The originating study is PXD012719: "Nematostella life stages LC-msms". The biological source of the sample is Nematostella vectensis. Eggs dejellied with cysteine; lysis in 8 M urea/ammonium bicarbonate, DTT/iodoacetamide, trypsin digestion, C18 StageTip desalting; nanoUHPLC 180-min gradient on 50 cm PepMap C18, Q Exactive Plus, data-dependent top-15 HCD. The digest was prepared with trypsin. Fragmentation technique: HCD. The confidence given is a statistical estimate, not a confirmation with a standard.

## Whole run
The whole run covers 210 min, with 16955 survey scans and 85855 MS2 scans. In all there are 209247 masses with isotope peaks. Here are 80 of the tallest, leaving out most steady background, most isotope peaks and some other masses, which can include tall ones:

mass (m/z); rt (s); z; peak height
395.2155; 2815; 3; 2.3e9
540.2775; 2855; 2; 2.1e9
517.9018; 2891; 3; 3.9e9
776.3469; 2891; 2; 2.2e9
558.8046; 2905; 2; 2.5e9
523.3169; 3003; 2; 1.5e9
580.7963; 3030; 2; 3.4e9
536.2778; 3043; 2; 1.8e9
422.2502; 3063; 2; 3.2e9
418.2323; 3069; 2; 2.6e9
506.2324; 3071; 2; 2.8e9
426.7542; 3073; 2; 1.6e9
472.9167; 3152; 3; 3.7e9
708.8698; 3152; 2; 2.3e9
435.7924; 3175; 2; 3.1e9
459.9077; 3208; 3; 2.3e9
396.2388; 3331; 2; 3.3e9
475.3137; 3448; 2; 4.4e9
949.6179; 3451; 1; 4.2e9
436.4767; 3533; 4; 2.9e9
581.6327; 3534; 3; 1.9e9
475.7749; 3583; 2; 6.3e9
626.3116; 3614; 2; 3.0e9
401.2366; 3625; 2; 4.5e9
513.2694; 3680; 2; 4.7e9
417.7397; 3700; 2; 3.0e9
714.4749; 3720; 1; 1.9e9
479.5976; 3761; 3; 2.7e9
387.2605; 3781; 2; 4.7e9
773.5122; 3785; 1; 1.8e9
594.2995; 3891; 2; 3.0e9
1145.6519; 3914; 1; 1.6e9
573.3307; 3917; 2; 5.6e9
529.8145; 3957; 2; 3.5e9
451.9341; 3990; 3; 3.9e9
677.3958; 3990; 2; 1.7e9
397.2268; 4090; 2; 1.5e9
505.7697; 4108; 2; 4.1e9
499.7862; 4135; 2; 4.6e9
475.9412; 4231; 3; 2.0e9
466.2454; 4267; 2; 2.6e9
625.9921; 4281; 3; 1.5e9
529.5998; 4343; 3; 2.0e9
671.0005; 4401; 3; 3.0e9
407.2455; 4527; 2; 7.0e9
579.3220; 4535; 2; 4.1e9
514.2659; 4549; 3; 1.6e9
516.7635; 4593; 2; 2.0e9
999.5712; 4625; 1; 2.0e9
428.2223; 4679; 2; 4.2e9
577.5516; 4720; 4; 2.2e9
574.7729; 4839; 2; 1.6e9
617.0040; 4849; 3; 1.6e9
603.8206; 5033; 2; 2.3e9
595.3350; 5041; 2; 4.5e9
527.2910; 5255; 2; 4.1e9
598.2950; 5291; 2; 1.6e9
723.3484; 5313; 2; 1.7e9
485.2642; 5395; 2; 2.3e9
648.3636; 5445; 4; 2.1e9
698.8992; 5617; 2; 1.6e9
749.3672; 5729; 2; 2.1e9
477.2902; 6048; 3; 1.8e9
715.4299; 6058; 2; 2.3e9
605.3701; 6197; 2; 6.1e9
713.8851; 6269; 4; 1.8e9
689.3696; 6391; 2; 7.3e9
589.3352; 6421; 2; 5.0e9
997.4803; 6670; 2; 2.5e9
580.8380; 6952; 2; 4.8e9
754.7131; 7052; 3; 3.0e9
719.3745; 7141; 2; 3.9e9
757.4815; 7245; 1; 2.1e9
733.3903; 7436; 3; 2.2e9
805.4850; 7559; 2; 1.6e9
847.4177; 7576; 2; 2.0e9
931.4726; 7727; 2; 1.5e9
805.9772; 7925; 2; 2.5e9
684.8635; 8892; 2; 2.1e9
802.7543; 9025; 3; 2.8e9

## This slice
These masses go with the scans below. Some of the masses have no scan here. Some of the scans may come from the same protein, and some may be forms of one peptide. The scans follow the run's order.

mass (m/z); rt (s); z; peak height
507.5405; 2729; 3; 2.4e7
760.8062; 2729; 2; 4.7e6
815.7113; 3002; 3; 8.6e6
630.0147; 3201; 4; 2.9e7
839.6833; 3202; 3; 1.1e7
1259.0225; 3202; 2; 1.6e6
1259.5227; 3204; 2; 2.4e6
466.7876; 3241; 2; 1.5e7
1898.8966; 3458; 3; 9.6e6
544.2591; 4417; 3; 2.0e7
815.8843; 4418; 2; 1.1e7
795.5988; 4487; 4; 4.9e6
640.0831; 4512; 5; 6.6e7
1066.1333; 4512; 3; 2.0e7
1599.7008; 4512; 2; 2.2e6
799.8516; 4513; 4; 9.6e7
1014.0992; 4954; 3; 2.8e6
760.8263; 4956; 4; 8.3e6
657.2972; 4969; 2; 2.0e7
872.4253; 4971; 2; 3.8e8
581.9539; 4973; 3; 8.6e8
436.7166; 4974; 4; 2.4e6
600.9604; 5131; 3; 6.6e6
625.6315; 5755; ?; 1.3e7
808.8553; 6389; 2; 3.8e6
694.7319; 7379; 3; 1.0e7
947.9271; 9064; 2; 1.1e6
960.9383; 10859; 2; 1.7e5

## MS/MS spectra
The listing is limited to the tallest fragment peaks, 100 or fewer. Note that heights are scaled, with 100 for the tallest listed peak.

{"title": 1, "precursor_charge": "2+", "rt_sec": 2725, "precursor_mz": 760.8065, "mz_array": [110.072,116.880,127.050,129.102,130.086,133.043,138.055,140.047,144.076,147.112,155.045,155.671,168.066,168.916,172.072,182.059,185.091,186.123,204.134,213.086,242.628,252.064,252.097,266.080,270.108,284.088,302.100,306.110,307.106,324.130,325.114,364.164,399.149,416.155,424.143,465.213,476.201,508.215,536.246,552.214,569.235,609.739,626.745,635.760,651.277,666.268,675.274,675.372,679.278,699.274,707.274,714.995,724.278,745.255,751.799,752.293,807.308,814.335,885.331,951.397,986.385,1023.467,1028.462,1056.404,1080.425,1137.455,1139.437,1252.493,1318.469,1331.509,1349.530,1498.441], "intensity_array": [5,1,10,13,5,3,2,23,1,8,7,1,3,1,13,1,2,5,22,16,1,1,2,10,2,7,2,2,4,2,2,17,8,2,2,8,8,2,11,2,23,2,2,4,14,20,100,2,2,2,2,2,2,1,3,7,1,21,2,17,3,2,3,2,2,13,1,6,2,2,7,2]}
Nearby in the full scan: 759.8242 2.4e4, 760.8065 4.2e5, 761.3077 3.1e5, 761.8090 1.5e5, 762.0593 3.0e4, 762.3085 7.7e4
Fragment assignments:
y1 +K: 147.112
y2 +G: 204.134
y3 +C[+57.0215]: 364.164
y4 +T: 465.213
y5 +A: 536.246
y6 +D: 651.277
y7 +Y: 814.335
y8 +H: 951.397
y8²⁺: 476.201
y9 +E: 1080.425
y10 +G: 1137.455
y10²⁺: 569.235
y11 +D: 1252.493
y11²⁺: 626.745
y12 +P: 1349.530
y12²⁺: 675.274
b2 +GN: 172.072
b7: 707.274
b10 +YDA: 1056.404
y1-H2O: 129.102
y1-NH3: 130.086
y2-H2O: 186.123
y12-H2O: 1331.509
y12-H2O²⁺: 666.268
b2-NH3: 155.045
b3-NH3: 252.097
b5-NH3: 424.143
b11-H2O: 1139.437
a2: 144.076
a7: 679.278
p-H2O²⁺: 751.799
p-NH3²⁺: 752.293
int(PD-CO): 185.091
int(PD): 213.086
int(PDG): 270.108
int(DGE-H2O): 284.088
int(DGE): 302.100
int(GEH): 324.130
int(PDGE): 399.149
int(HYD): 416.155
int(PDGEHY): 699.274
immonium H: 110.072
immonium C(cam): 133.043
ID: GNPDGEHYDATC[+57.0215]GK
Estimated confidence: 99%
Protein: Uncharacterized protein (NEMVEDRAFT_v1g243058, A7S5T2)

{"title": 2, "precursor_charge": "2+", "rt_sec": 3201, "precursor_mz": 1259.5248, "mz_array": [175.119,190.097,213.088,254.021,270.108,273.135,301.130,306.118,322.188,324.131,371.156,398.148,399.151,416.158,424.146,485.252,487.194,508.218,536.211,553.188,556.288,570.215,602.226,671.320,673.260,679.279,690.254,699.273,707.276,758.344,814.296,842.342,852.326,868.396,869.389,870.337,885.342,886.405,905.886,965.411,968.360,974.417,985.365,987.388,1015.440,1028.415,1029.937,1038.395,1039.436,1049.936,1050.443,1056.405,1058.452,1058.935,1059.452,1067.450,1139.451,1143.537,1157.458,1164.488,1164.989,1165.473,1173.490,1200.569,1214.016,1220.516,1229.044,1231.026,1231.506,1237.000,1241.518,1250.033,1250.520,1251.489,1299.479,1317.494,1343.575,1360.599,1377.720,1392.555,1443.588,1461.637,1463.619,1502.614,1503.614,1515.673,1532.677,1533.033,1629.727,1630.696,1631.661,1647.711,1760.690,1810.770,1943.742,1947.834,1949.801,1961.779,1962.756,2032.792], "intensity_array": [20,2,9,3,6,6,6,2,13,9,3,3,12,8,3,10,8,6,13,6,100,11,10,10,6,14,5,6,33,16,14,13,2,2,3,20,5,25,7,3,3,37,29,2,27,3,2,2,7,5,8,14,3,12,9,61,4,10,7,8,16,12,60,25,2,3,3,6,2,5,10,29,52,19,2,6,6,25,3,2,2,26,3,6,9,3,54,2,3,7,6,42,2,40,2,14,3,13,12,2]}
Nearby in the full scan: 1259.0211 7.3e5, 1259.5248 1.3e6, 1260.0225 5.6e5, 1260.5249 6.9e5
Fragment assignments:
y1 +R: 175.119
y2 +F: 322.188
y3 +Y: 485.252
y4 +A: 556.288
y5 +N[+0.9840]: 671.320
y6 +S: 758.344
y7 +Q: 886.405
y8 +E: 1015.440
y9 +K: 1143.537
y10 +G: 1200.569
y11 +C[+57.0215]: 1360.599
y12 +T: 1461.637
y13 +A: 1532.677
y14 +D: 1647.711
y15 +Y: 1810.770
y15²⁺: 905.886
y16 +H: 1947.834
y16²⁺: 974.417
y18²⁺ +GE: 1067.450
y20²⁺ +PD: 1173.490
b6: 570.215
b7 +H: 707.276
b8 +Y: 870.337
b9 +D: 985.365
b10 +A: 1056.405
b11 +T: 1157.458
b12 +C[+57.0215]: 1317.494
b14 +GK: 1502.614
b15 +E: 1631.661
b18 +QSN[+0.9840]: 1961.779
b19 +A: 2032.792
y7-H2O: 868.396
y7-NH3: 869.389
y11-NH3: 1343.575
y13-NH3: 1515.673
y14-NH3: 1630.696
y16-H2O²⁺: 965.411
y17-H2O²⁺: 1029.937
y18-H2O²⁺: 1058.452
y18-NH3²⁺: 1058.935
y20-H2O²⁺: 1164.488
y20-NH3²⁺: 1164.989
b5-NH3: 424.146
b6-NH3: 553.188
b7-NH3: 690.254
b8-H2O: 852.326
b10-H2O: 1038.395
b11-H2O: 1139.451
b12-H2O: 1299.479
b18-H2O: 1943.742
a7: 679.279
a8: 842.342
p-H2O²⁺: 1250.033
p-NH3²⁺: 1250.520
int(PD): 213.088
int(PDG): 270.108
int(HY-CO): 273.135
int(HY): 301.130
int(GEH-H2O): 306.118
int(GEH): 324.131
int(PDGE): 399.151
int(HYD): 416.158
int(GEHY): 487.194
int(PDGEH): 536.211
int(PDGEHY): 699.273
b14 13C: 1503.614
ID: GNPDGEHYDATC[+57.0215]GKEQSN[+0.9840]AYFR selected as M+1
Estimated confidence: 90%
Protein: Uncharacterized protein (NEMVEDRAFT_v1g243058, A7S5T2)

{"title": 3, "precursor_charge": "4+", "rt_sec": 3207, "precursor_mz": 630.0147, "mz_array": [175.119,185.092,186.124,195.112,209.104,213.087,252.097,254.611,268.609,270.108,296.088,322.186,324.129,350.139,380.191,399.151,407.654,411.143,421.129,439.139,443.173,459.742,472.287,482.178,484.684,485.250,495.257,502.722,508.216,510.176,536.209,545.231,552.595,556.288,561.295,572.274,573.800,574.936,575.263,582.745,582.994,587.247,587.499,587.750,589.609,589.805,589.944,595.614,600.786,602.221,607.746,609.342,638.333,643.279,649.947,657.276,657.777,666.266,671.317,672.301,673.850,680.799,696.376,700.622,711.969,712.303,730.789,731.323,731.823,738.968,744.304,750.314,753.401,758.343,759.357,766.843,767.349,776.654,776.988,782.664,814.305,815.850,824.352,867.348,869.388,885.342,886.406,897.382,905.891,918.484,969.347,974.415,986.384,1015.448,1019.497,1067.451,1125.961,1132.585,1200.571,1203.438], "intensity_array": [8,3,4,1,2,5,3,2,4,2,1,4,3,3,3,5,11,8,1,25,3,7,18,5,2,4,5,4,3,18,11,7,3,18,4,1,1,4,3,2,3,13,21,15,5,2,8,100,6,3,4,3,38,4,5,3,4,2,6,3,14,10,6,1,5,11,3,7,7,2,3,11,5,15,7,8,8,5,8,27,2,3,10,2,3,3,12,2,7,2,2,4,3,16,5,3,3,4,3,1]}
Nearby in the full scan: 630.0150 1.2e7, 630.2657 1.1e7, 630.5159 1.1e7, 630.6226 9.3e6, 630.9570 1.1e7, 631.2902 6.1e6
Against scan 1, this peptide measures about 996.43 Da heavier. Moved by the same mass, divided by the ion's charge: that scan's y2 to 1200.571 (y10 here), y8²⁺ to 974.415 (y16²⁺ here), y10²⁺ to 1067.451 (y18²⁺ here).
Fragment assignments:
y1 +R: 175.119
y2 +F: 322.186
y3 +Y: 485.250
y4 +A: 556.288
y5 +N[+0.9840]: 671.317
y6 +S: 758.343
y7 +Q: 886.406
y8 +E: 1015.448
y9²⁺ +K: 572.274
y10 +G: 1200.571
y10²⁺: 600.786
y11²⁺ +C[+57.0215]: 680.799
y12²⁺ +T: 731.323
y13²⁺ +A: 766.843
y14²⁺ +D: 824.352
y15²⁺ +Y: 905.891
y16²⁺ +H: 974.415
y16³⁺: 649.947
y18²⁺ +GE: 1067.451
y18³⁺: 711.969
y19³⁺ +D: 750.314
y20³⁺ +P: 782.664
y20⁴⁺: 587.247
y7-NH3: 869.388
y14-NH3²⁺: 815.850
y15-NH3²⁺: 897.382
b3-NH3: 252.097
int(PDG): 270.108
int(GEH): 324.129
int(PDGE): 399.151
int(PDGEH): 536.209
y20⁴⁺ 13C: 587.499
y20⁴⁺ 13C2: 587.750
y18³⁺ 13C: 712.303
y12²⁺ 13C: 731.823
y13²⁺ 13C: 767.349
ID: GNPDGEHYDATC[+57.0215]GKEQSN[+0.9840]AYFR
Estimated confidence: 99%
Protein: Uncharacterized protein (NEMVEDRAFT_v1g243058, A7S5T2)

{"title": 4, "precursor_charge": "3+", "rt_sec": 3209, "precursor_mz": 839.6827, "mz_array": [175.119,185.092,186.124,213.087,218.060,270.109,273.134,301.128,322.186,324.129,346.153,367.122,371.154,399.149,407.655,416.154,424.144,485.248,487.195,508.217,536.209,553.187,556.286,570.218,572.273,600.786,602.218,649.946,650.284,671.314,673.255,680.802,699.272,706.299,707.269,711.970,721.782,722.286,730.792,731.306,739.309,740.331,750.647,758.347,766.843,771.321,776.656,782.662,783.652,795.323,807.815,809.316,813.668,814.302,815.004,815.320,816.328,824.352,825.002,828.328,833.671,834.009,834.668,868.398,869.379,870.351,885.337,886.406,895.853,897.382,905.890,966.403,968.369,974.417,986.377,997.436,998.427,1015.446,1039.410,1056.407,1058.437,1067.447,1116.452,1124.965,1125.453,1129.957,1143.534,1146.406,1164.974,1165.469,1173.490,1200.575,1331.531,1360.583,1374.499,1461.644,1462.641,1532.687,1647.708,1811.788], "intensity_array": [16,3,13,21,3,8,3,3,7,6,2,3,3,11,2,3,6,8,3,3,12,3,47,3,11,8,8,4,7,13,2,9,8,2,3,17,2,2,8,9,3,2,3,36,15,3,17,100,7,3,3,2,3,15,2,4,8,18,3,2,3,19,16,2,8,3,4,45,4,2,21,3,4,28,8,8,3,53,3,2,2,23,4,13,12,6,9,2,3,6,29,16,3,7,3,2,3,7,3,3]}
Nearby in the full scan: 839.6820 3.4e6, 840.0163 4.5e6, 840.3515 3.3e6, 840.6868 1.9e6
Same neutral mass as scan 3, in a different charge state and at about the same time. Recurring here: that scan's y10²⁺, y11²⁺, y13²⁺, y14²⁺, y15²⁺, y16²⁺, y18²⁺ and y20³⁺.
Fragment assignments:
y1 +R: 175.119
y2 +F: 322.186
y3 +Y: 485.248
y4 +A: 556.286
y5 +N[+0.9840]: 671.314
y6 +S: 758.347
y7 +Q: 886.406
y8 +E: 1015.446
y9 +K: 1143.534
y9²⁺: 572.273
y10 +G: 1200.575
y10²⁺: 600.786
y11 +C[+57.0215]: 1360.583
y11²⁺: 680.802
y12 +T: 1461.644
y13 +A: 1532.687
y13²⁺: 766.843
y14 +D: 1647.708
y14²⁺: 824.352
y15²⁺ +Y: 905.890
y16²⁺ +H: 974.417
y18²⁺ +GE: 1067.447
y19²⁺ +D: 1124.965
y20²⁺ +P: 1173.490
y20³⁺: 782.662
b6: 570.218
b7 +H: 707.269
b10 +YDA: 1056.407
b13 +TC[+57.0215]G: 1374.499
b15²⁺ +KE: 816.328
y6-H2O: 740.331
y7-H2O: 868.398
y7-NH3: 869.379
y8-H2O: 997.436
y8-NH3: 998.427
y15-NH3²⁺: 897.382
y18-H2O²⁺: 1058.437
y19-NH3²⁺: 1116.452
y20-NH3²⁺: 1164.974
b4-NH3: 367.122
b5-NH3: 424.144
b6-NH3: 553.187
b15-NH3²⁺: 807.815
p-H2O³⁺: 833.671
p-NH3³⁺: 834.009
int(PD-CO): 185.092
int(GK): 186.124
int(PD): 213.087
int(C[+57.0215]G): 218.060
int(PDG): 270.109
int(HY-CO): 273.134
int(HY): 301.128
int(GEH): 324.129
int(C[+57.0215]GK): 346.153
int(PDGE): 399.149
int(HYD): 416.154
int(GEHY): 487.195
int(PDGEH): 536.209
int(PDGEHY): 699.272
y20-NH3²⁺ 13C: 1165.469
y12 13C: 1462.641
ID: GNPDGEHYDATC[+57.0215]GKEQSN[+0.9840]AYFR
Estimated confidence: 99%
Protein: Uncharacterized protein (NEMVEDRAFT_v1g243058, A7S5T2)

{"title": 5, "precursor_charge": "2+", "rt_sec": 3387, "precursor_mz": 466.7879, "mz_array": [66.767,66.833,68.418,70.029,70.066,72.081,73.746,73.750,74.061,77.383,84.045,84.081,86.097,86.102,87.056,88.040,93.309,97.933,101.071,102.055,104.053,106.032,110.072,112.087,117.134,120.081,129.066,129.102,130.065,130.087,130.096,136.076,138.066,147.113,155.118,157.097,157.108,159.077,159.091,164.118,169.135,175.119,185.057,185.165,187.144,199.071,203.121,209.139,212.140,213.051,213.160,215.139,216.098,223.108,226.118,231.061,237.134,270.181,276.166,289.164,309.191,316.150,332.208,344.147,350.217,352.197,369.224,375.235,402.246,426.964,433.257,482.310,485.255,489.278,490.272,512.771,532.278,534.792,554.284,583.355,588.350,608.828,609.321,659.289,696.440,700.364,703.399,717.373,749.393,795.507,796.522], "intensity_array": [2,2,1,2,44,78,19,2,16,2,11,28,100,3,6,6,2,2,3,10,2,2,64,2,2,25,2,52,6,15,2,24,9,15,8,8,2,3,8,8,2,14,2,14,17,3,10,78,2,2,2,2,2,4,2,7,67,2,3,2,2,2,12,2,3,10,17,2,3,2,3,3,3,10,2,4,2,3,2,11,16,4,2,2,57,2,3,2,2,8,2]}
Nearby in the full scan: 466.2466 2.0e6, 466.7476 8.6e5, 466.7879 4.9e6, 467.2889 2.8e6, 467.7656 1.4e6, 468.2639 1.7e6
Fragment assignments:
y1 +R: 175.119
y3 +PP: 369.224
y4 +I: 482.310
y5 +T: 583.355
y6 +L: 696.440
y7 +V: 795.507
b2 +HV: 237.134
b3 +L: 350.217
y1-H2O: 157.108
y3-NH3: 352.197
b3-H2O: 332.208
b4-H2O: 433.257
a2: 209.139
int(VL-CO): 185.165
int(LT-CO): 187.144
int(VL): 213.160
int(LT): 215.139
immonium P: 70.066
immonium V: 72.081
immonium T: 74.061
immonium L/I: 86.097
immonium H: 110.072
immonium R-NH3: 112.087
ID: HVLTIPPR
Estimated confidence: 99%
Protein: Uncharacterized protein (NEMVEDRAFT_v1g243058, A7S5T2)

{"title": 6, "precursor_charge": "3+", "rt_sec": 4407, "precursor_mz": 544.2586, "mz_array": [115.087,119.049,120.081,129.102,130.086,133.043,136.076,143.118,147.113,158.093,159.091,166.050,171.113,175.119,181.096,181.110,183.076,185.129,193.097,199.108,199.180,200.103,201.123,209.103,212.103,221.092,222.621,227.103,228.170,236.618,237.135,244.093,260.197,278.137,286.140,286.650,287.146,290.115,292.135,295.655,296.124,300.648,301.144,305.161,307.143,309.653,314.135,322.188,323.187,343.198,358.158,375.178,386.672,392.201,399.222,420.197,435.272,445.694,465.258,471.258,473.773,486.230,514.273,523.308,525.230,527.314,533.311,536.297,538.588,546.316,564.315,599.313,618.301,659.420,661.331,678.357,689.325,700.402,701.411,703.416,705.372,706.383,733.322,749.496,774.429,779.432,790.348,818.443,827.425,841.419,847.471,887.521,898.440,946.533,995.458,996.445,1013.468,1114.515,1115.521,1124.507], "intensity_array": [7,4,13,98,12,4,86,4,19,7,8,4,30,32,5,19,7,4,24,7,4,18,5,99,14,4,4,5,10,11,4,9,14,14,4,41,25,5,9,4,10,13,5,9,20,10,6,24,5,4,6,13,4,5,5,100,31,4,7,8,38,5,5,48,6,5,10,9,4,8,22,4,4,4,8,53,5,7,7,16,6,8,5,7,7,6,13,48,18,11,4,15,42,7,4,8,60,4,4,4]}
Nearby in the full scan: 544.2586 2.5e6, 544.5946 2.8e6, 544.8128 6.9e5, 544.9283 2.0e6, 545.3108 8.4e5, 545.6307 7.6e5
Fragment assignments:
y1 +R: 175.119
y2 +F: 322.188
y3 +I: 435.272
y4 +E: 564.315
y5 +N: 678.357
y6 +Y: 841.419
y7 +G: 898.440
y8 +D: 1013.468
y9 +T: 1114.515
b2 +HA: 209.103
b4 +PN: 420.197
b6 +PT: 618.301
b6²⁺: 309.653
b7 +D: 733.322
b8 +G: 790.348
y1-NH3: 158.093
y2-NH3: 305.161
y5-NH3: 661.331
y8-H2O: 995.458
y8-NH3: 996.445
b6-H2O²⁺: 300.648
b7-H2O²⁺: 358.158
b8-H2O²⁺: 386.672
b10-H2O²⁺: 525.230
a2: 181.110
a4: 392.201
p-NH3³⁺: 538.588
int(PT-CO): 171.113
int(PT-H2O): 181.096
int(GY-CO): 193.097
int(PT): 199.108
int(PN): 212.103
int(GY): 221.092
int(NE): 244.093
int(PTD-H2O): 296.124
int(PTD): 314.135
immonium F: 120.081
immonium Y: 136.076
y9 13C: 1115.521
ID: HAPNPTDGYNEIFR
Estimated confidence: 99%
Protein: Uncharacterized protein (NEMVEDRAFT_v1g243058, A7S5T2)

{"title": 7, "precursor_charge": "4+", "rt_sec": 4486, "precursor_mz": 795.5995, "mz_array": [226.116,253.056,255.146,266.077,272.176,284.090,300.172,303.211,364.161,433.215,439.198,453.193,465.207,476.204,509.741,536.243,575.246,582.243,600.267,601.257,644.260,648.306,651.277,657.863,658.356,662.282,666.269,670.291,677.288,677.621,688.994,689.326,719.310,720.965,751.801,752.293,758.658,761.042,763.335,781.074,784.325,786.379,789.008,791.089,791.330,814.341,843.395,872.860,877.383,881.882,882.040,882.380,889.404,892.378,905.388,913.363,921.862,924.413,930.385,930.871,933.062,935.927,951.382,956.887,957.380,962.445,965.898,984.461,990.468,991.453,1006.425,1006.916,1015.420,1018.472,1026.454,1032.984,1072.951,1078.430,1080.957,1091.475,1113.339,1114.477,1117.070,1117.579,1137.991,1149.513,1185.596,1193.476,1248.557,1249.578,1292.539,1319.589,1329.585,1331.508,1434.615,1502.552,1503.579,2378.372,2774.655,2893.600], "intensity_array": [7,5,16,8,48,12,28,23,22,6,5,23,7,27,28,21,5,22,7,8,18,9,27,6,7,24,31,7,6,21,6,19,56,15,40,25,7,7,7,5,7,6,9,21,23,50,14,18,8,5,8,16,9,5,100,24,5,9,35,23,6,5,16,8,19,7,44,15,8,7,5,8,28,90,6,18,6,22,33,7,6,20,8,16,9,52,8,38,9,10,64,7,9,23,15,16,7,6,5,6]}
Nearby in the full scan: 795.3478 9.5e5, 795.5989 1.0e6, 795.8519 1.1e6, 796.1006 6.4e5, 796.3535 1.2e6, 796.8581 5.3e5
Relative to scan 1, the neutral mass is about 1658.77 Da heavier. Shared peaks include scan 1's y3, y4, y5, y6, y7, y8 and y8²⁺.
Fragment assignments:
y3 +C[+57.0215]GK: 364.161
y4 +T: 465.207
y5 +A: 536.243
y6 +D: 651.277
y7 +Y: 814.341
y8 +H: 951.382
y8²⁺: 476.204
y14: 1503.579
y14²⁺: 752.293
y17²⁺ +DNK: 930.871
y19³⁺ +VA: 677.621
y21²⁺ +LM: 1137.991
b3 +RFE: 433.215
b5 +ND: 662.282
b6 +G: 719.310
b7 +W: 905.388
b7²⁺: 453.193
b8 +L: 1018.472
b8²⁺: 509.741
b9 +M: 1149.513
b23³⁺: 882.040
y12-H2O: 1331.508
y12-H2O²⁺: 666.269
y17-H2O²⁺: 921.862
y18-H2O²⁺: 957.380
y19-H2O²⁺: 1006.916
y20-NH3²⁺: 1072.951
p-H2O⁴⁺: 791.089
p-NH3⁴⁺: 791.330
int(WL-CO): 272.176
int(WL): 300.172
b23³⁺ 13C: 882.380
ID: RFENDGWLMVADNKGN[-17.0265]PDGEHYDATC[+57.0215]GK
Estimated confidence: 60%
Protein: Uncharacterized protein (NEMVEDRAFT_v1g243058, A7S5T2), if the peptide is right

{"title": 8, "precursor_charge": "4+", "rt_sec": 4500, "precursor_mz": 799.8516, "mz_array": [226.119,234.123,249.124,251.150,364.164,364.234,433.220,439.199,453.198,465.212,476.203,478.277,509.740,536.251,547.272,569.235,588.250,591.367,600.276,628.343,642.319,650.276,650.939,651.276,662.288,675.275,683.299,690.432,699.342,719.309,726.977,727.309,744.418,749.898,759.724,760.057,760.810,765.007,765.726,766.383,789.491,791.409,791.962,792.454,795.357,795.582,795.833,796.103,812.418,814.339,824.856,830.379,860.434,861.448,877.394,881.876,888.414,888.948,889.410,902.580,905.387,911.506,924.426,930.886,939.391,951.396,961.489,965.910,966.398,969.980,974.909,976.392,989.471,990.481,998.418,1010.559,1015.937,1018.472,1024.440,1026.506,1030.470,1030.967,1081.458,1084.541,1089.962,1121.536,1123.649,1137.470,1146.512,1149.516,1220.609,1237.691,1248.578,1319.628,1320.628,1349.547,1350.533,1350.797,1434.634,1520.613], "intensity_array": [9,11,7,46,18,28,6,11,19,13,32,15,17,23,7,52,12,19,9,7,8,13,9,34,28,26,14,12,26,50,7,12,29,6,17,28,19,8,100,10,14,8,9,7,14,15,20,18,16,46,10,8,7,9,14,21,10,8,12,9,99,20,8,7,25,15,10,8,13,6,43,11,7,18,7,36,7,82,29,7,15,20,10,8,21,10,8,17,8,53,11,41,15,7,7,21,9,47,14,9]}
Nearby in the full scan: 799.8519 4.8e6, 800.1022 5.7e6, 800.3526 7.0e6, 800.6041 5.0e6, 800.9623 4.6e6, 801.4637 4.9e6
Relative to scan 1, the neutral mass is about 1675.78 Da heavier. The peaks in common include that scan's y6, y7, y8, y8²⁺, y10, y10²⁺, y12 and y12²⁺.
Fragment assignments:
y3 +C[+57.0215]GK: 364.164
y4 +T: 465.212
y5 +A: 536.251
y6 +D: 651.276
y7 +Y: 814.339
y8 +H: 951.396
y8²⁺: 476.203
y10 +GE: 1137.470
y10²⁺: 569.235
y12 +PD: 1349.547
y12²⁺: 675.275
y14 +GN: 1520.613
y14²⁺: 760.810
y15²⁺ +K: 824.856
y16²⁺ +N: 881.876
y16³⁺: 588.250
y17²⁺ +D: 939.391
y18²⁺ +A: 974.909
y18³⁺: 650.276
y19²⁺ +V: 1024.440
y19³⁺: 683.299
y20²⁺ +M: 1089.962
y20³⁺: 726.977
y21²⁺ +L: 1146.512
b3 +RFE: 433.220
b5 +ND: 662.288
b6 +G: 719.309
b7 +W: 905.387
b7²⁺: 453.198
b8 +L: 1018.472
b8²⁺: 509.740
b9 +M: 1149.516
b10 +V: 1248.578
b11 +A: 1319.628
b12 +D: 1434.634
b16²⁺: 924.426
b18²⁺ +PD: 1030.470
b26³⁺: 998.418
y17-NH3²⁺: 930.886
y18-H2O²⁺: 965.910
y18-NH3²⁺: 966.398
y19-NH3²⁺: 1015.937
y20-NH3²⁺: 1081.458
b14-NH3²⁺: 830.379
a7: 877.394
a8: 990.481
p-H2O⁴⁺: 795.357
y20³⁺ 13C: 727.309
b18²⁺ 13C: 1030.967
b11 13C: 1320.628
ID: RFENDGWLMVADNKGNPDGEHYDATC[+57.0215]GK
Estimated confidence: 99%
Protein: Uncharacterized protein (NEMVEDRAFT_v1g243058, A7S5T2)

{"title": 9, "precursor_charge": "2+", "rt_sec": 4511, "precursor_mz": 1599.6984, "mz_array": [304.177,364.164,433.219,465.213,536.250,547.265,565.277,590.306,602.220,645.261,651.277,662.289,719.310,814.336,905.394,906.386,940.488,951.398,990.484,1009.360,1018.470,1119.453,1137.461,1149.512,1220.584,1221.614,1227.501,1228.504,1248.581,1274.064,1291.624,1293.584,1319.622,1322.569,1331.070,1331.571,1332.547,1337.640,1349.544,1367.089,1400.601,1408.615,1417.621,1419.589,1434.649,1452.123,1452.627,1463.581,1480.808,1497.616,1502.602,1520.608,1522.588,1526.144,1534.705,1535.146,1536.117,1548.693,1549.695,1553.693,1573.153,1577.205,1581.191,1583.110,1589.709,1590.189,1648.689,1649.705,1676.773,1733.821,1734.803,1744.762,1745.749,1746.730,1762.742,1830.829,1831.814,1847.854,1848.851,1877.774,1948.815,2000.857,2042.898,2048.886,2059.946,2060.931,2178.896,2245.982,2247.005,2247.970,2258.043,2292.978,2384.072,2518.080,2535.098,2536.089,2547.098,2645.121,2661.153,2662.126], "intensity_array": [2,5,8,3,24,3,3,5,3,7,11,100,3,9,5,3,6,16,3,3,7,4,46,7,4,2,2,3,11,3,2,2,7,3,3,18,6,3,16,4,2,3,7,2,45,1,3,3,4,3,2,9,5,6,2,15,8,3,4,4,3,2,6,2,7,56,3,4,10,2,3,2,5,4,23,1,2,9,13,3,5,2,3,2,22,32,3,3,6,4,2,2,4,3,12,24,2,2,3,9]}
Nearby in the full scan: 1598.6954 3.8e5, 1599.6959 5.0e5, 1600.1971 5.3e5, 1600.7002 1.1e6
Fragment assignments:
y3 +C[+57.0215]GK: 364.164
y4 +T: 465.213
y5 +A: 536.250
y6 +D: 651.277
y7 +Y: 814.336
y8 +H: 951.398
y10 +GE: 1137.461
y12 +PD: 1349.544
y13 +N: 1463.581
y14 +G: 1520.608
y15 +K: 1648.689
y16 +N: 1762.742
y17 +D: 1877.774
y18 +A: 1948.815
y20 +MV: 2178.896
y23 +GWL: 2535.098
b2 +RF: 304.177
b3 +E: 433.219
b4 +N: 547.265
b5 +D: 662.289
b6 +G: 719.310
b7 +W: 905.394
b8 +L: 1018.470
b9 +M: 1149.512
b10 +V: 1248.581
b11 +A: 1319.622
b12 +D: 1434.649
b13 +N: 1548.693
b14 +K: 1676.773
b15 +G: 1733.821
b16 +N: 1847.854
b18 +PD: 2059.946
b20 +GE: 2245.982
b23 +HYD: 2661.153
b23²⁺: 1331.070
y10-H2O: 1119.453
y14-H2O: 1502.602
y23-NH3: 2518.080
b5-NH3: 645.261
b12-NH3: 1417.621
b16-NH3: 1830.829
b18-NH3: 2042.898
b23-NH3²⁺: 1322.569
b25-NH3²⁺: 1408.615
a8: 990.484
a10: 1220.584
a11: 1291.624
p-NH3²⁺: 1590.189
b23²⁺ 13C: 1331.571
b13 13C: 1549.695
y15 13C: 1649.705
b16 13C: 1848.851
y23 13C: 2536.089
ID: RFENDGWLMVADNKGNPDGEHYDATC[+57.0215]GK selected as M+2
Estimated confidence: 98%
Protein: Uncharacterized protein (NEMVEDRAFT_v1g243058, A7S5T2)

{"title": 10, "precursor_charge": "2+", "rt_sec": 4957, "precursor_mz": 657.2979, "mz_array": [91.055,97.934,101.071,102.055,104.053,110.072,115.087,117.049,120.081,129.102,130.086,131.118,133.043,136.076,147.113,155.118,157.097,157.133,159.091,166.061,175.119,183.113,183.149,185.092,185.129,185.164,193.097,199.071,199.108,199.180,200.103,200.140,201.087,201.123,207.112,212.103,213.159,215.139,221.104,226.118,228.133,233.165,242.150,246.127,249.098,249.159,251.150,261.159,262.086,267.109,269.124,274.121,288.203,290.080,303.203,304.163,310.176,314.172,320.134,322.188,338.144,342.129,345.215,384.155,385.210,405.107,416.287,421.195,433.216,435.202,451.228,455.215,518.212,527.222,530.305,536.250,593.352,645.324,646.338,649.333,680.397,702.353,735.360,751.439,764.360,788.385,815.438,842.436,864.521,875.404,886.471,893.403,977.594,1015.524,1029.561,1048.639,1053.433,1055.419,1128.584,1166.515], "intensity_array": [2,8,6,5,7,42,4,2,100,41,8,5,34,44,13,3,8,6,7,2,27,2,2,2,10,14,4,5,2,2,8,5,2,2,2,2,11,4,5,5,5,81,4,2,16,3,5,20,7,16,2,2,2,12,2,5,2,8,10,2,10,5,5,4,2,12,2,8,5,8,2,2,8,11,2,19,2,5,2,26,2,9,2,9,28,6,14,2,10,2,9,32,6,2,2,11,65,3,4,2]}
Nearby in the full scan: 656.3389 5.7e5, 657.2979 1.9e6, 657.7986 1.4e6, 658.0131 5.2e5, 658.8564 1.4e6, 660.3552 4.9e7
Fragment assignments:
y1 +R: 175.119
y2 +E: 304.163
y3 +M: 435.202
y4 +T: 536.250
y5 +L: 649.333
y6 +D: 764.360
y7 +E: 893.403
y8 +C[+57.0215]: 1053.433
y8²⁺: 527.222
y9 +L: 1166.515
b2 +FL: 261.159
b3 +C[+57.0215]: 421.195
y8-H2O²⁺: 518.212
a2: 233.165
int(LT): 215.139
int(LC[+57.0215]-CO): 246.127
int(C[+57.0215]E-CO): 262.086
int(LC[+57.0215]): 274.121
int(C[+57.0215]E): 290.080
int(C[+57.0215]ED): 405.107
immonium E: 102.055
immonium M: 104.053
immonium F: 120.081
immonium C(cam): 133.043
ID: FLC[+57.0215]EDLTMER
Estimated confidence: 99%
Protein: Uncharacterized protein (NEMVEDRAFT_v1g243058, A7S5T2)

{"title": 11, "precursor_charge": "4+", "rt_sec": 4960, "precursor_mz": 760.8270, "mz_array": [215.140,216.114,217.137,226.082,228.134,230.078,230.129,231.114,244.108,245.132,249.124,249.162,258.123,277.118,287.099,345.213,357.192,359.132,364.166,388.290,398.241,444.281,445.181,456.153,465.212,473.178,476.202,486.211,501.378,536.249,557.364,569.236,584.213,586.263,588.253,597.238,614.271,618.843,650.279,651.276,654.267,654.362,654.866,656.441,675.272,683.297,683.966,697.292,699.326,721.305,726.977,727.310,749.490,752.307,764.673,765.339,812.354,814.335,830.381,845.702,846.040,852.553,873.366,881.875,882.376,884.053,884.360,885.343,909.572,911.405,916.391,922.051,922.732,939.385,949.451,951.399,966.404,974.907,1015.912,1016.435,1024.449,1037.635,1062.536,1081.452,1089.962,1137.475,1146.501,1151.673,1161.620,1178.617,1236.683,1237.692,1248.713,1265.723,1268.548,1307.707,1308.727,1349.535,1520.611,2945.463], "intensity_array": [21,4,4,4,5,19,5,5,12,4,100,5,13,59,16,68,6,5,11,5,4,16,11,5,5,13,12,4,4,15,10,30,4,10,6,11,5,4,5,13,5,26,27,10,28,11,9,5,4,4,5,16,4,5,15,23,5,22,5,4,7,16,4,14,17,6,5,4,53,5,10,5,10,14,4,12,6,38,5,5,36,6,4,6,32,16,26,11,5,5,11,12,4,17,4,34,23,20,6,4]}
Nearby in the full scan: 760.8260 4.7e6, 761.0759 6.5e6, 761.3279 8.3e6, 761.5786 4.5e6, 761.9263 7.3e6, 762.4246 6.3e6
Against scan 8, this peptide measures about 156.10 Da lighter. The peaks in common include scan 8's y17²⁺, y18²⁺, y18³⁺, y19²⁺, y19³⁺, y20²⁺, y20³⁺ and y21²⁺. Shifted by that mass: scan 8's b3 to 277.118 (b2 here).
Fragment assignments:
y3 +C[+57.0215]GK: 364.166
y4 +T: 465.212
y5 +A: 536.249
y6 +D: 651.276
y7 +Y: 814.335
y8 +H: 951.399
y8²⁺: 476.202
y10 +GE: 1137.475
y10²⁺: 569.236
y12 +PD: 1349.535
y12²⁺: 675.272
y14 +GN: 1520.611
y16²⁺ +NK: 881.875
y16³⁺: 588.253
y17²⁺ +D: 939.385
y18²⁺ +A: 974.907
y18³⁺: 650.279
y19²⁺ +V: 1024.449
y19³⁺: 683.297
y20²⁺ +M: 1089.962
y20³⁺: 726.977
y21²⁺ +L: 1146.501
y21³⁺: 764.673
y23³⁺ +GW: 845.702
y24³⁺ +D: 884.053
y25³⁺ +N: 922.051
b2 +FE: 277.118
y16-NH3²⁺: 873.366
y18-NH3²⁺: 966.404
y19-NH3²⁺: 1015.912
y20-NH3²⁺: 1081.452
a2: 249.124
int(GW-CO): 216.114
int(LM-CO): 217.137
int(ND): 230.078
int(MV): 231.114
int(GW): 244.108
int(LM): 245.132
int(NDG): 287.099
int(GWL): 357.192
int(DGW): 359.132
int(NDGW): 473.178
y23³⁺ 13C: 846.040
y16²⁺ 13C: 882.376
ID: FENDGWLMVADNKGNPDGEHYDATC[+57.0215]GK
Estimated confidence: 99%
Protein: Uncharacterized protein (NEMVEDRAFT_v1g243058, A7S5T2)

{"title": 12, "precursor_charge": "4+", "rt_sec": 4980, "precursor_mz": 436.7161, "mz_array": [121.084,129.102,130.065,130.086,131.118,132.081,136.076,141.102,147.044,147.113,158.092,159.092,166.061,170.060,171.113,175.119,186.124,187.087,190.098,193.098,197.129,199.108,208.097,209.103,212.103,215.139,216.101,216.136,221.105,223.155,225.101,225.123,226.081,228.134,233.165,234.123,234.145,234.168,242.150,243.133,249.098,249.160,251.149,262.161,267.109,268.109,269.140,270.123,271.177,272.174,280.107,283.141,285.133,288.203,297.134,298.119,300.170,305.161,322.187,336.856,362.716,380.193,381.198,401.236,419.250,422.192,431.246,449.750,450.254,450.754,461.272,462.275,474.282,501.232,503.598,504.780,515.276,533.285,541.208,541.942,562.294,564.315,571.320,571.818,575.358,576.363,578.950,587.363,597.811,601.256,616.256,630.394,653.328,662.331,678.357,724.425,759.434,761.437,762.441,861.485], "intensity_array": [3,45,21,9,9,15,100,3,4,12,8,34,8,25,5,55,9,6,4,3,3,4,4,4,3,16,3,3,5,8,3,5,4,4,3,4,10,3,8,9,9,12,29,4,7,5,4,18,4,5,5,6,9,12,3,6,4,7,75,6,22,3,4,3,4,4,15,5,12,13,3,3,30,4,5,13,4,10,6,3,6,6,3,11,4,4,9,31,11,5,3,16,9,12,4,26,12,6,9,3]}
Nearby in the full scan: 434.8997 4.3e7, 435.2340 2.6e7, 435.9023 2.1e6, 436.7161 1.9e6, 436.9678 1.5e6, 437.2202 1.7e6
Relative to scan 6, this peptide measures about 113.08 Da heavier. The peaks in common include that scan's y1, y4 and y5. Shifted by that mass: that scan's b2 to 322.187 (b3 here), b4 to 533.285 (b5 here).
Fragment assignments:
y1 +R: 175.119
y4 +EIF: 564.315
y5 +N: 678.357
b2 +IH: 251.149
b3 +A: 322.187
b5 +PN: 533.285
y1-NH3: 158.092
y2-NH3: 305.161
b5-H2O: 515.276
a2: 223.155
int(APN): 283.141
int(APNP): 380.193
immonium Y: 136.076
ID: IHAPNPTDGYNEIFR
Estimated confidence: 90%
Protein: Uncharacterized protein (NEMVEDRAFT_v1g243058, A7S5T2)

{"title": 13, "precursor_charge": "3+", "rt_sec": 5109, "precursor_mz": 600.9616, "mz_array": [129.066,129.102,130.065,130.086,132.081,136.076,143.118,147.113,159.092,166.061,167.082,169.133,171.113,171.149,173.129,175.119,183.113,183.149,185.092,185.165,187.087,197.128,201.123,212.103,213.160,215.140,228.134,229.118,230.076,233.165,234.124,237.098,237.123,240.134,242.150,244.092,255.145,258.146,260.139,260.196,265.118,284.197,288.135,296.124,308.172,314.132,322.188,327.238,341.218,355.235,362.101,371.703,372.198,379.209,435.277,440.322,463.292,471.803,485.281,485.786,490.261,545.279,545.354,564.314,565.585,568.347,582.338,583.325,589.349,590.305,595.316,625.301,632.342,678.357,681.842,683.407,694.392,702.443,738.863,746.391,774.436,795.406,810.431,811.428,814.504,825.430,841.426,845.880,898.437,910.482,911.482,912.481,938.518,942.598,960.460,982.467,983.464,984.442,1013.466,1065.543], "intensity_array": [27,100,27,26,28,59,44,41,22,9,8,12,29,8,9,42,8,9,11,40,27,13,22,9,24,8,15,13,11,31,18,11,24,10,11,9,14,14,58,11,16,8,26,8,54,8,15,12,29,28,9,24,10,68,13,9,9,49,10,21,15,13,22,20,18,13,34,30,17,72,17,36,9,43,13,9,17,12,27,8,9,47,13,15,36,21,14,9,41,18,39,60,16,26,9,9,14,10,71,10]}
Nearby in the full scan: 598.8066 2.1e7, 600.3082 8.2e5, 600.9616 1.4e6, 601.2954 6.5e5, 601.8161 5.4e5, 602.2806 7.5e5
Against scan 12, the neutral mass is about 57.03 Da heavier. Recurring here: that scan's y1, y4 and y5. Shifted by that mass: scan 12's b2 to 308.172, b3 to 379.209, b5 to 590.305.
Fragment assignments:
y1 +R: 175.119
y2 +F: 322.188
y4 +EI: 564.314
y5 +N: 678.357
y6 +Y: 841.426
y7 +G: 898.437
y8 +D: 1013.466
b1 +[+57.0215]-I: 171.113
b2 +H: 308.172
b3 +A: 379.209
b5 +PN: 590.305
b9: 960.460
a1: 143.118
int(PTD-H2O): 296.124
int(PTD): 314.132
immonium Y: 136.076
ID: [+57.0215]-IHAPNPTDGYNEIFR
Estimated confidence: 75%
Other candidates: IH[+57.0215]APNPTDGYNEIFR (15%)
Too few site-determining ions to place the modification firmly.
Protein: Uncharacterized protein (NEMVEDRAFT_v1g243058, A7S5T2)

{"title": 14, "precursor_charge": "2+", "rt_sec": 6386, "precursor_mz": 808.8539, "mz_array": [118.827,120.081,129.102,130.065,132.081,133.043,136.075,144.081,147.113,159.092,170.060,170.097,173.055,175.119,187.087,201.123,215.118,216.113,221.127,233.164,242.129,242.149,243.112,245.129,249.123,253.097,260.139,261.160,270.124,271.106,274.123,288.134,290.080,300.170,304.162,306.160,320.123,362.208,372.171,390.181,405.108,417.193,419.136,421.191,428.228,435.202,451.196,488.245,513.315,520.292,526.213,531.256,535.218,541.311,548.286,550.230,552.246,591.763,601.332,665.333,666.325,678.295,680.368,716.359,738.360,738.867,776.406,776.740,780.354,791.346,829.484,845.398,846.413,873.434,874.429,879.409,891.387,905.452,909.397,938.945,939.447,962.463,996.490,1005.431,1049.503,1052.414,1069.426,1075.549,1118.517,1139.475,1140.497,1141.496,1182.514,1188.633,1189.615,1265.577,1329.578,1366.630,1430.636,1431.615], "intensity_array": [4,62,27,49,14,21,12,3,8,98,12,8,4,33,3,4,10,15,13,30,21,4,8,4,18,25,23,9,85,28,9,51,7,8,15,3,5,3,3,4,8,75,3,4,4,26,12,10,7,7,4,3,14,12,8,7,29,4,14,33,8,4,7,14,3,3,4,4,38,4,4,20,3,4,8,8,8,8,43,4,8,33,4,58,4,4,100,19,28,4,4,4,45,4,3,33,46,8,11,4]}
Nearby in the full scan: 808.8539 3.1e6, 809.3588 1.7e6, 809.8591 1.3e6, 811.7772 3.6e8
Fragment assignments:
y1 +R: 175.119
y2 +E: 304.162
y3 +M[+15.9949]: 451.196
y4 +T: 552.246
y5 +L: 665.333
y6 +D: 780.354
y7 +E: 909.397
y8 +C[+57.0215]: 1069.426
y8²⁺: 535.218
y9 +L: 1182.514
y9²⁺: 591.763
y10 +F: 1329.578
y11 +T: 1430.636
b2 +WT: 288.134
b3 +F: 435.202
b4 +L: 548.286
y4-CH4SO: 488.245
y5-CH4SO: 601.332
y6-CH4SO: 716.359
y7-CH4SO: 845.398
y7-H2O: 891.387
y8-CH4SO: 1005.431
y8-H2O²⁺: 526.213
y9-CH4SO: 1118.517
y10-CH4SO: 1265.577
y11-CH4SO: 1366.630
b2-H2O: 270.124
b3-H2O: 417.193
a2: 260.139
a4: 520.292
int(TF-CO): 221.127
int(FL-CO): 233.164
int(TF): 249.123
int(FL): 261.160
int(LC[+57.0215]): 274.123
int(C[+57.0215]E): 290.080
int(TFL): 362.208
int(C[+57.0215]ED): 405.108
int(FLC[+57.0215]): 421.191
int(FLC[+57.0215]E): 550.230
immonium F: 120.081
immonium C(cam): 133.043
immonium W: 159.092
ID: WTFLC[+57.0215]EDLTM[+15.9949]ER
Estimated confidence: 99%
Protein: Uncharacterized protein (NEMVEDRAFT_v1g243058, A7S5T2)

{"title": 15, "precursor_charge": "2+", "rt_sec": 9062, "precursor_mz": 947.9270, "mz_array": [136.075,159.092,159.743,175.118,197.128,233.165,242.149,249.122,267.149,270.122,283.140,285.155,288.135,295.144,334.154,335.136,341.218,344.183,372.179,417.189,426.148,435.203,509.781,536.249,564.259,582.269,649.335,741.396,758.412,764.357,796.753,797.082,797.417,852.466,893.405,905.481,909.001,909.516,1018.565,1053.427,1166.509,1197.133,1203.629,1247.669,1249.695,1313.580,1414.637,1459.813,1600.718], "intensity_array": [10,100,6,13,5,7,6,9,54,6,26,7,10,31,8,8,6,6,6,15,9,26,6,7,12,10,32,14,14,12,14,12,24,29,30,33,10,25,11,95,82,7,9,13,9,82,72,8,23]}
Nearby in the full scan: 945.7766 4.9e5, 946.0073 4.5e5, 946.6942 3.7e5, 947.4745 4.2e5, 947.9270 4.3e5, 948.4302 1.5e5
Against scan 10, the neutral mass is about 581.26 Da heavier. The peaks in common include scan 10's y1, y3, y4, y5, y6, y7, y8 and y9.
Fragment assignments:
y1 +R: 175.118
y3 +ME: 435.203
y4 +T: 536.249
y5 +L: 649.335
y6 +D: 764.357
y7 +E: 893.405
y8 +C[+57.0215]: 1053.427
y9 +L: 1166.509
y10 +F: 1313.580
y11 +T: 1414.637
y12 +W: 1600.718
b2 +FF: 295.144
b4 +WT: 582.269
y3-H2O: 417.189
b4-H2O: 564.259
a2: 267.149
int(TF): 249.122
int(WT-H2O): 270.122
int(WT): 288.135
int(FW): 334.154
immonium W: 159.092
ID: FFWTFLC[+57.0215]EDLTMER
Estimated confidence: 99%
Protein: Uncharacterized protein (NEMVEDRAFT_v1g243058, A7S5T2)

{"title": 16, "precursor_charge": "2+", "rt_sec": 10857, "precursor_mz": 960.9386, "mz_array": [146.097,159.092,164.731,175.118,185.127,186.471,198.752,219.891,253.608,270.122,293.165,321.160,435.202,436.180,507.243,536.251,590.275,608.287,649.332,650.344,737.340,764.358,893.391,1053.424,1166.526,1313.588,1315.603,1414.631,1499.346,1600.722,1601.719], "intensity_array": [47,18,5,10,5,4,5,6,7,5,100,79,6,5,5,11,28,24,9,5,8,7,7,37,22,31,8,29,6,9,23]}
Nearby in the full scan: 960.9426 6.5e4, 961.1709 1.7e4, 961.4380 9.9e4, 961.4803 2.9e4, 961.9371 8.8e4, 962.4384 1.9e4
Relative to scan 15, this peptide measures about 26.02 Da heavier. Shared peaks include scan 15's y5, y6, y7, y8, y9, y10, y11 and y12. Shifted by that mass: that scan's b2 to 321.160, b4 to 608.287.
Fragment assignments:
y1 +R: 175.118
y3 +ME: 435.202
y4 +T: 536.251
y5 +L: 649.332
y6 +D: 764.358
y7 +E: 893.391
y8 +C[+57.0215]: 1053.424
y9 +L: 1166.526
y10 +F: 1313.588
y11 +T: 1414.631
y12 +W: 1600.722
b2 +[+26.0157]-FF: 321.160
b3 +W: 507.243
b4 +T: 608.287
b4-H2O: 590.275
b5-H2O: 737.340
a1: 146.097
a2: 293.165
immonium W: 159.092
ID: [+26.0157]-FFWTFLC[+57.0215]EDLTMER
Estimated confidence: 85%
Protein: Uncharacterized protein (NEMVEDRAFT_v1g243058, A7S5T2)

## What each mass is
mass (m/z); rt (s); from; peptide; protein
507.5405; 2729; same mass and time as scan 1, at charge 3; GNPDGEHYDATC[+57.0215]GK; Uncharacterized protein (A7S5T2)
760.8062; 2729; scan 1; GNPDGEHYDATC[+57.0215]GK; Uncharacterized protein (A7S5T2)
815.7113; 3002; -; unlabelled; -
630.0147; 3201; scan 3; GNPDGEHYDATC[+57.0215]GKEQSN[+0.9840]AYFR; Uncharacterized protein (A7S5T2)
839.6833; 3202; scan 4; GNPDGEHYDATC[+57.0215]GKEQSN[+0.9840]AYFR; Uncharacterized protein (A7S5T2)
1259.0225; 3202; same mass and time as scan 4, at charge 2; GNPDGEHYDATC[+57.0215]GKEQSN[+0.9840]AYFR; Uncharacterized protein (A7S5T2)
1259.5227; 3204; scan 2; GNPDGEHYDATC[+57.0215]GKEQSN[+0.9840]AYFR selected as M+1; Uncharacterized protein (A7S5T2)
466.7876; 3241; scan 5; HVLTIPPR; Uncharacterized protein (A7S5T2)
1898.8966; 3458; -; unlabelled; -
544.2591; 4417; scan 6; HAPNPTDGYNEIFR; Uncharacterized protein (A7S5T2)
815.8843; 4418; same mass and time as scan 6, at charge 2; HAPNPTDGYNEIFR; Uncharacterized protein (A7S5T2)
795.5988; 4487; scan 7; RFENDGWLMVADNKGN[-17.0265]PDGEHYDATC[+57.0215]GK (uncertain); Uncharacterized protein (A7S5T2), if the peptide is right
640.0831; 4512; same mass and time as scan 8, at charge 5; RFENDGWLMVADNKGNPDGEHYDATC[+57.0215]GK; Uncharacterized protein (A7S5T2)
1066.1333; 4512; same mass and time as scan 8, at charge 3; RFENDGWLMVADNKGNPDGEHYDATC[+57.0215]GK; Uncharacterized protein (A7S5T2)
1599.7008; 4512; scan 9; RFENDGWLMVADNKGNPDGEHYDATC[+57.0215]GK selected as M+2; Uncharacterized protein (A7S5T2)
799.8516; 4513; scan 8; RFENDGWLMVADNKGNPDGEHYDATC[+57.0215]GK; Uncharacterized protein (A7S5T2)
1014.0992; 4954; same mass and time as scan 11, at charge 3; FENDGWLMVADNKGNPDGEHYDATC[+57.0215]GK; Uncharacterized protein (A7S5T2)
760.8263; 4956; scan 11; FENDGWLMVADNKGNPDGEHYDATC[+57.0215]GK; Uncharacterized protein (A7S5T2)
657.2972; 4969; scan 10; FLC[+57.0215]EDLTMER; Uncharacterized protein (A7S5T2)
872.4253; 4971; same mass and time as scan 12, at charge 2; IHAPNPTDGYNEIFR; Uncharacterized protein (A7S5T2)
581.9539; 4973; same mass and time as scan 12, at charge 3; IHAPNPTDGYNEIFR; Uncharacterized protein (A7S5T2)
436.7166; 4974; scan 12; IHAPNPTDGYNEIFR; Uncharacterized protein (A7S5T2)
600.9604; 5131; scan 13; [+57.0215]-IHAPNPTDGYNEIFR (site uncertain); Uncharacterized protein (A7S5T2)
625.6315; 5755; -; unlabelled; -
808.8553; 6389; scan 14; WTFLC[+57.0215]EDLTM[+15.9949]ER; Uncharacterized protein (A7S5T2)
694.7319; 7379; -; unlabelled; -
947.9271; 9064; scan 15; FFWTFLC[+57.0215]EDLTMER; Uncharacterized protein (A7S5T2)
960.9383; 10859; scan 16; [+26.0157]-FFWTFLC[+57.0215]EDLTMER; Uncharacterized protein (A7S5T2)

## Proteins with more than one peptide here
- Scans 1, 2, 3, 4, 5, 6, 8, 9, 10, 11, 12, 13, 14, 15 and 16: 10 peptides of Uncharacterized protein (NEMVEDRAFT_v1g243058, A7S5T2). These scans cover residues 126-139, 146-196 and 268-275 of its 329 residues. Scan 7 may belong here too.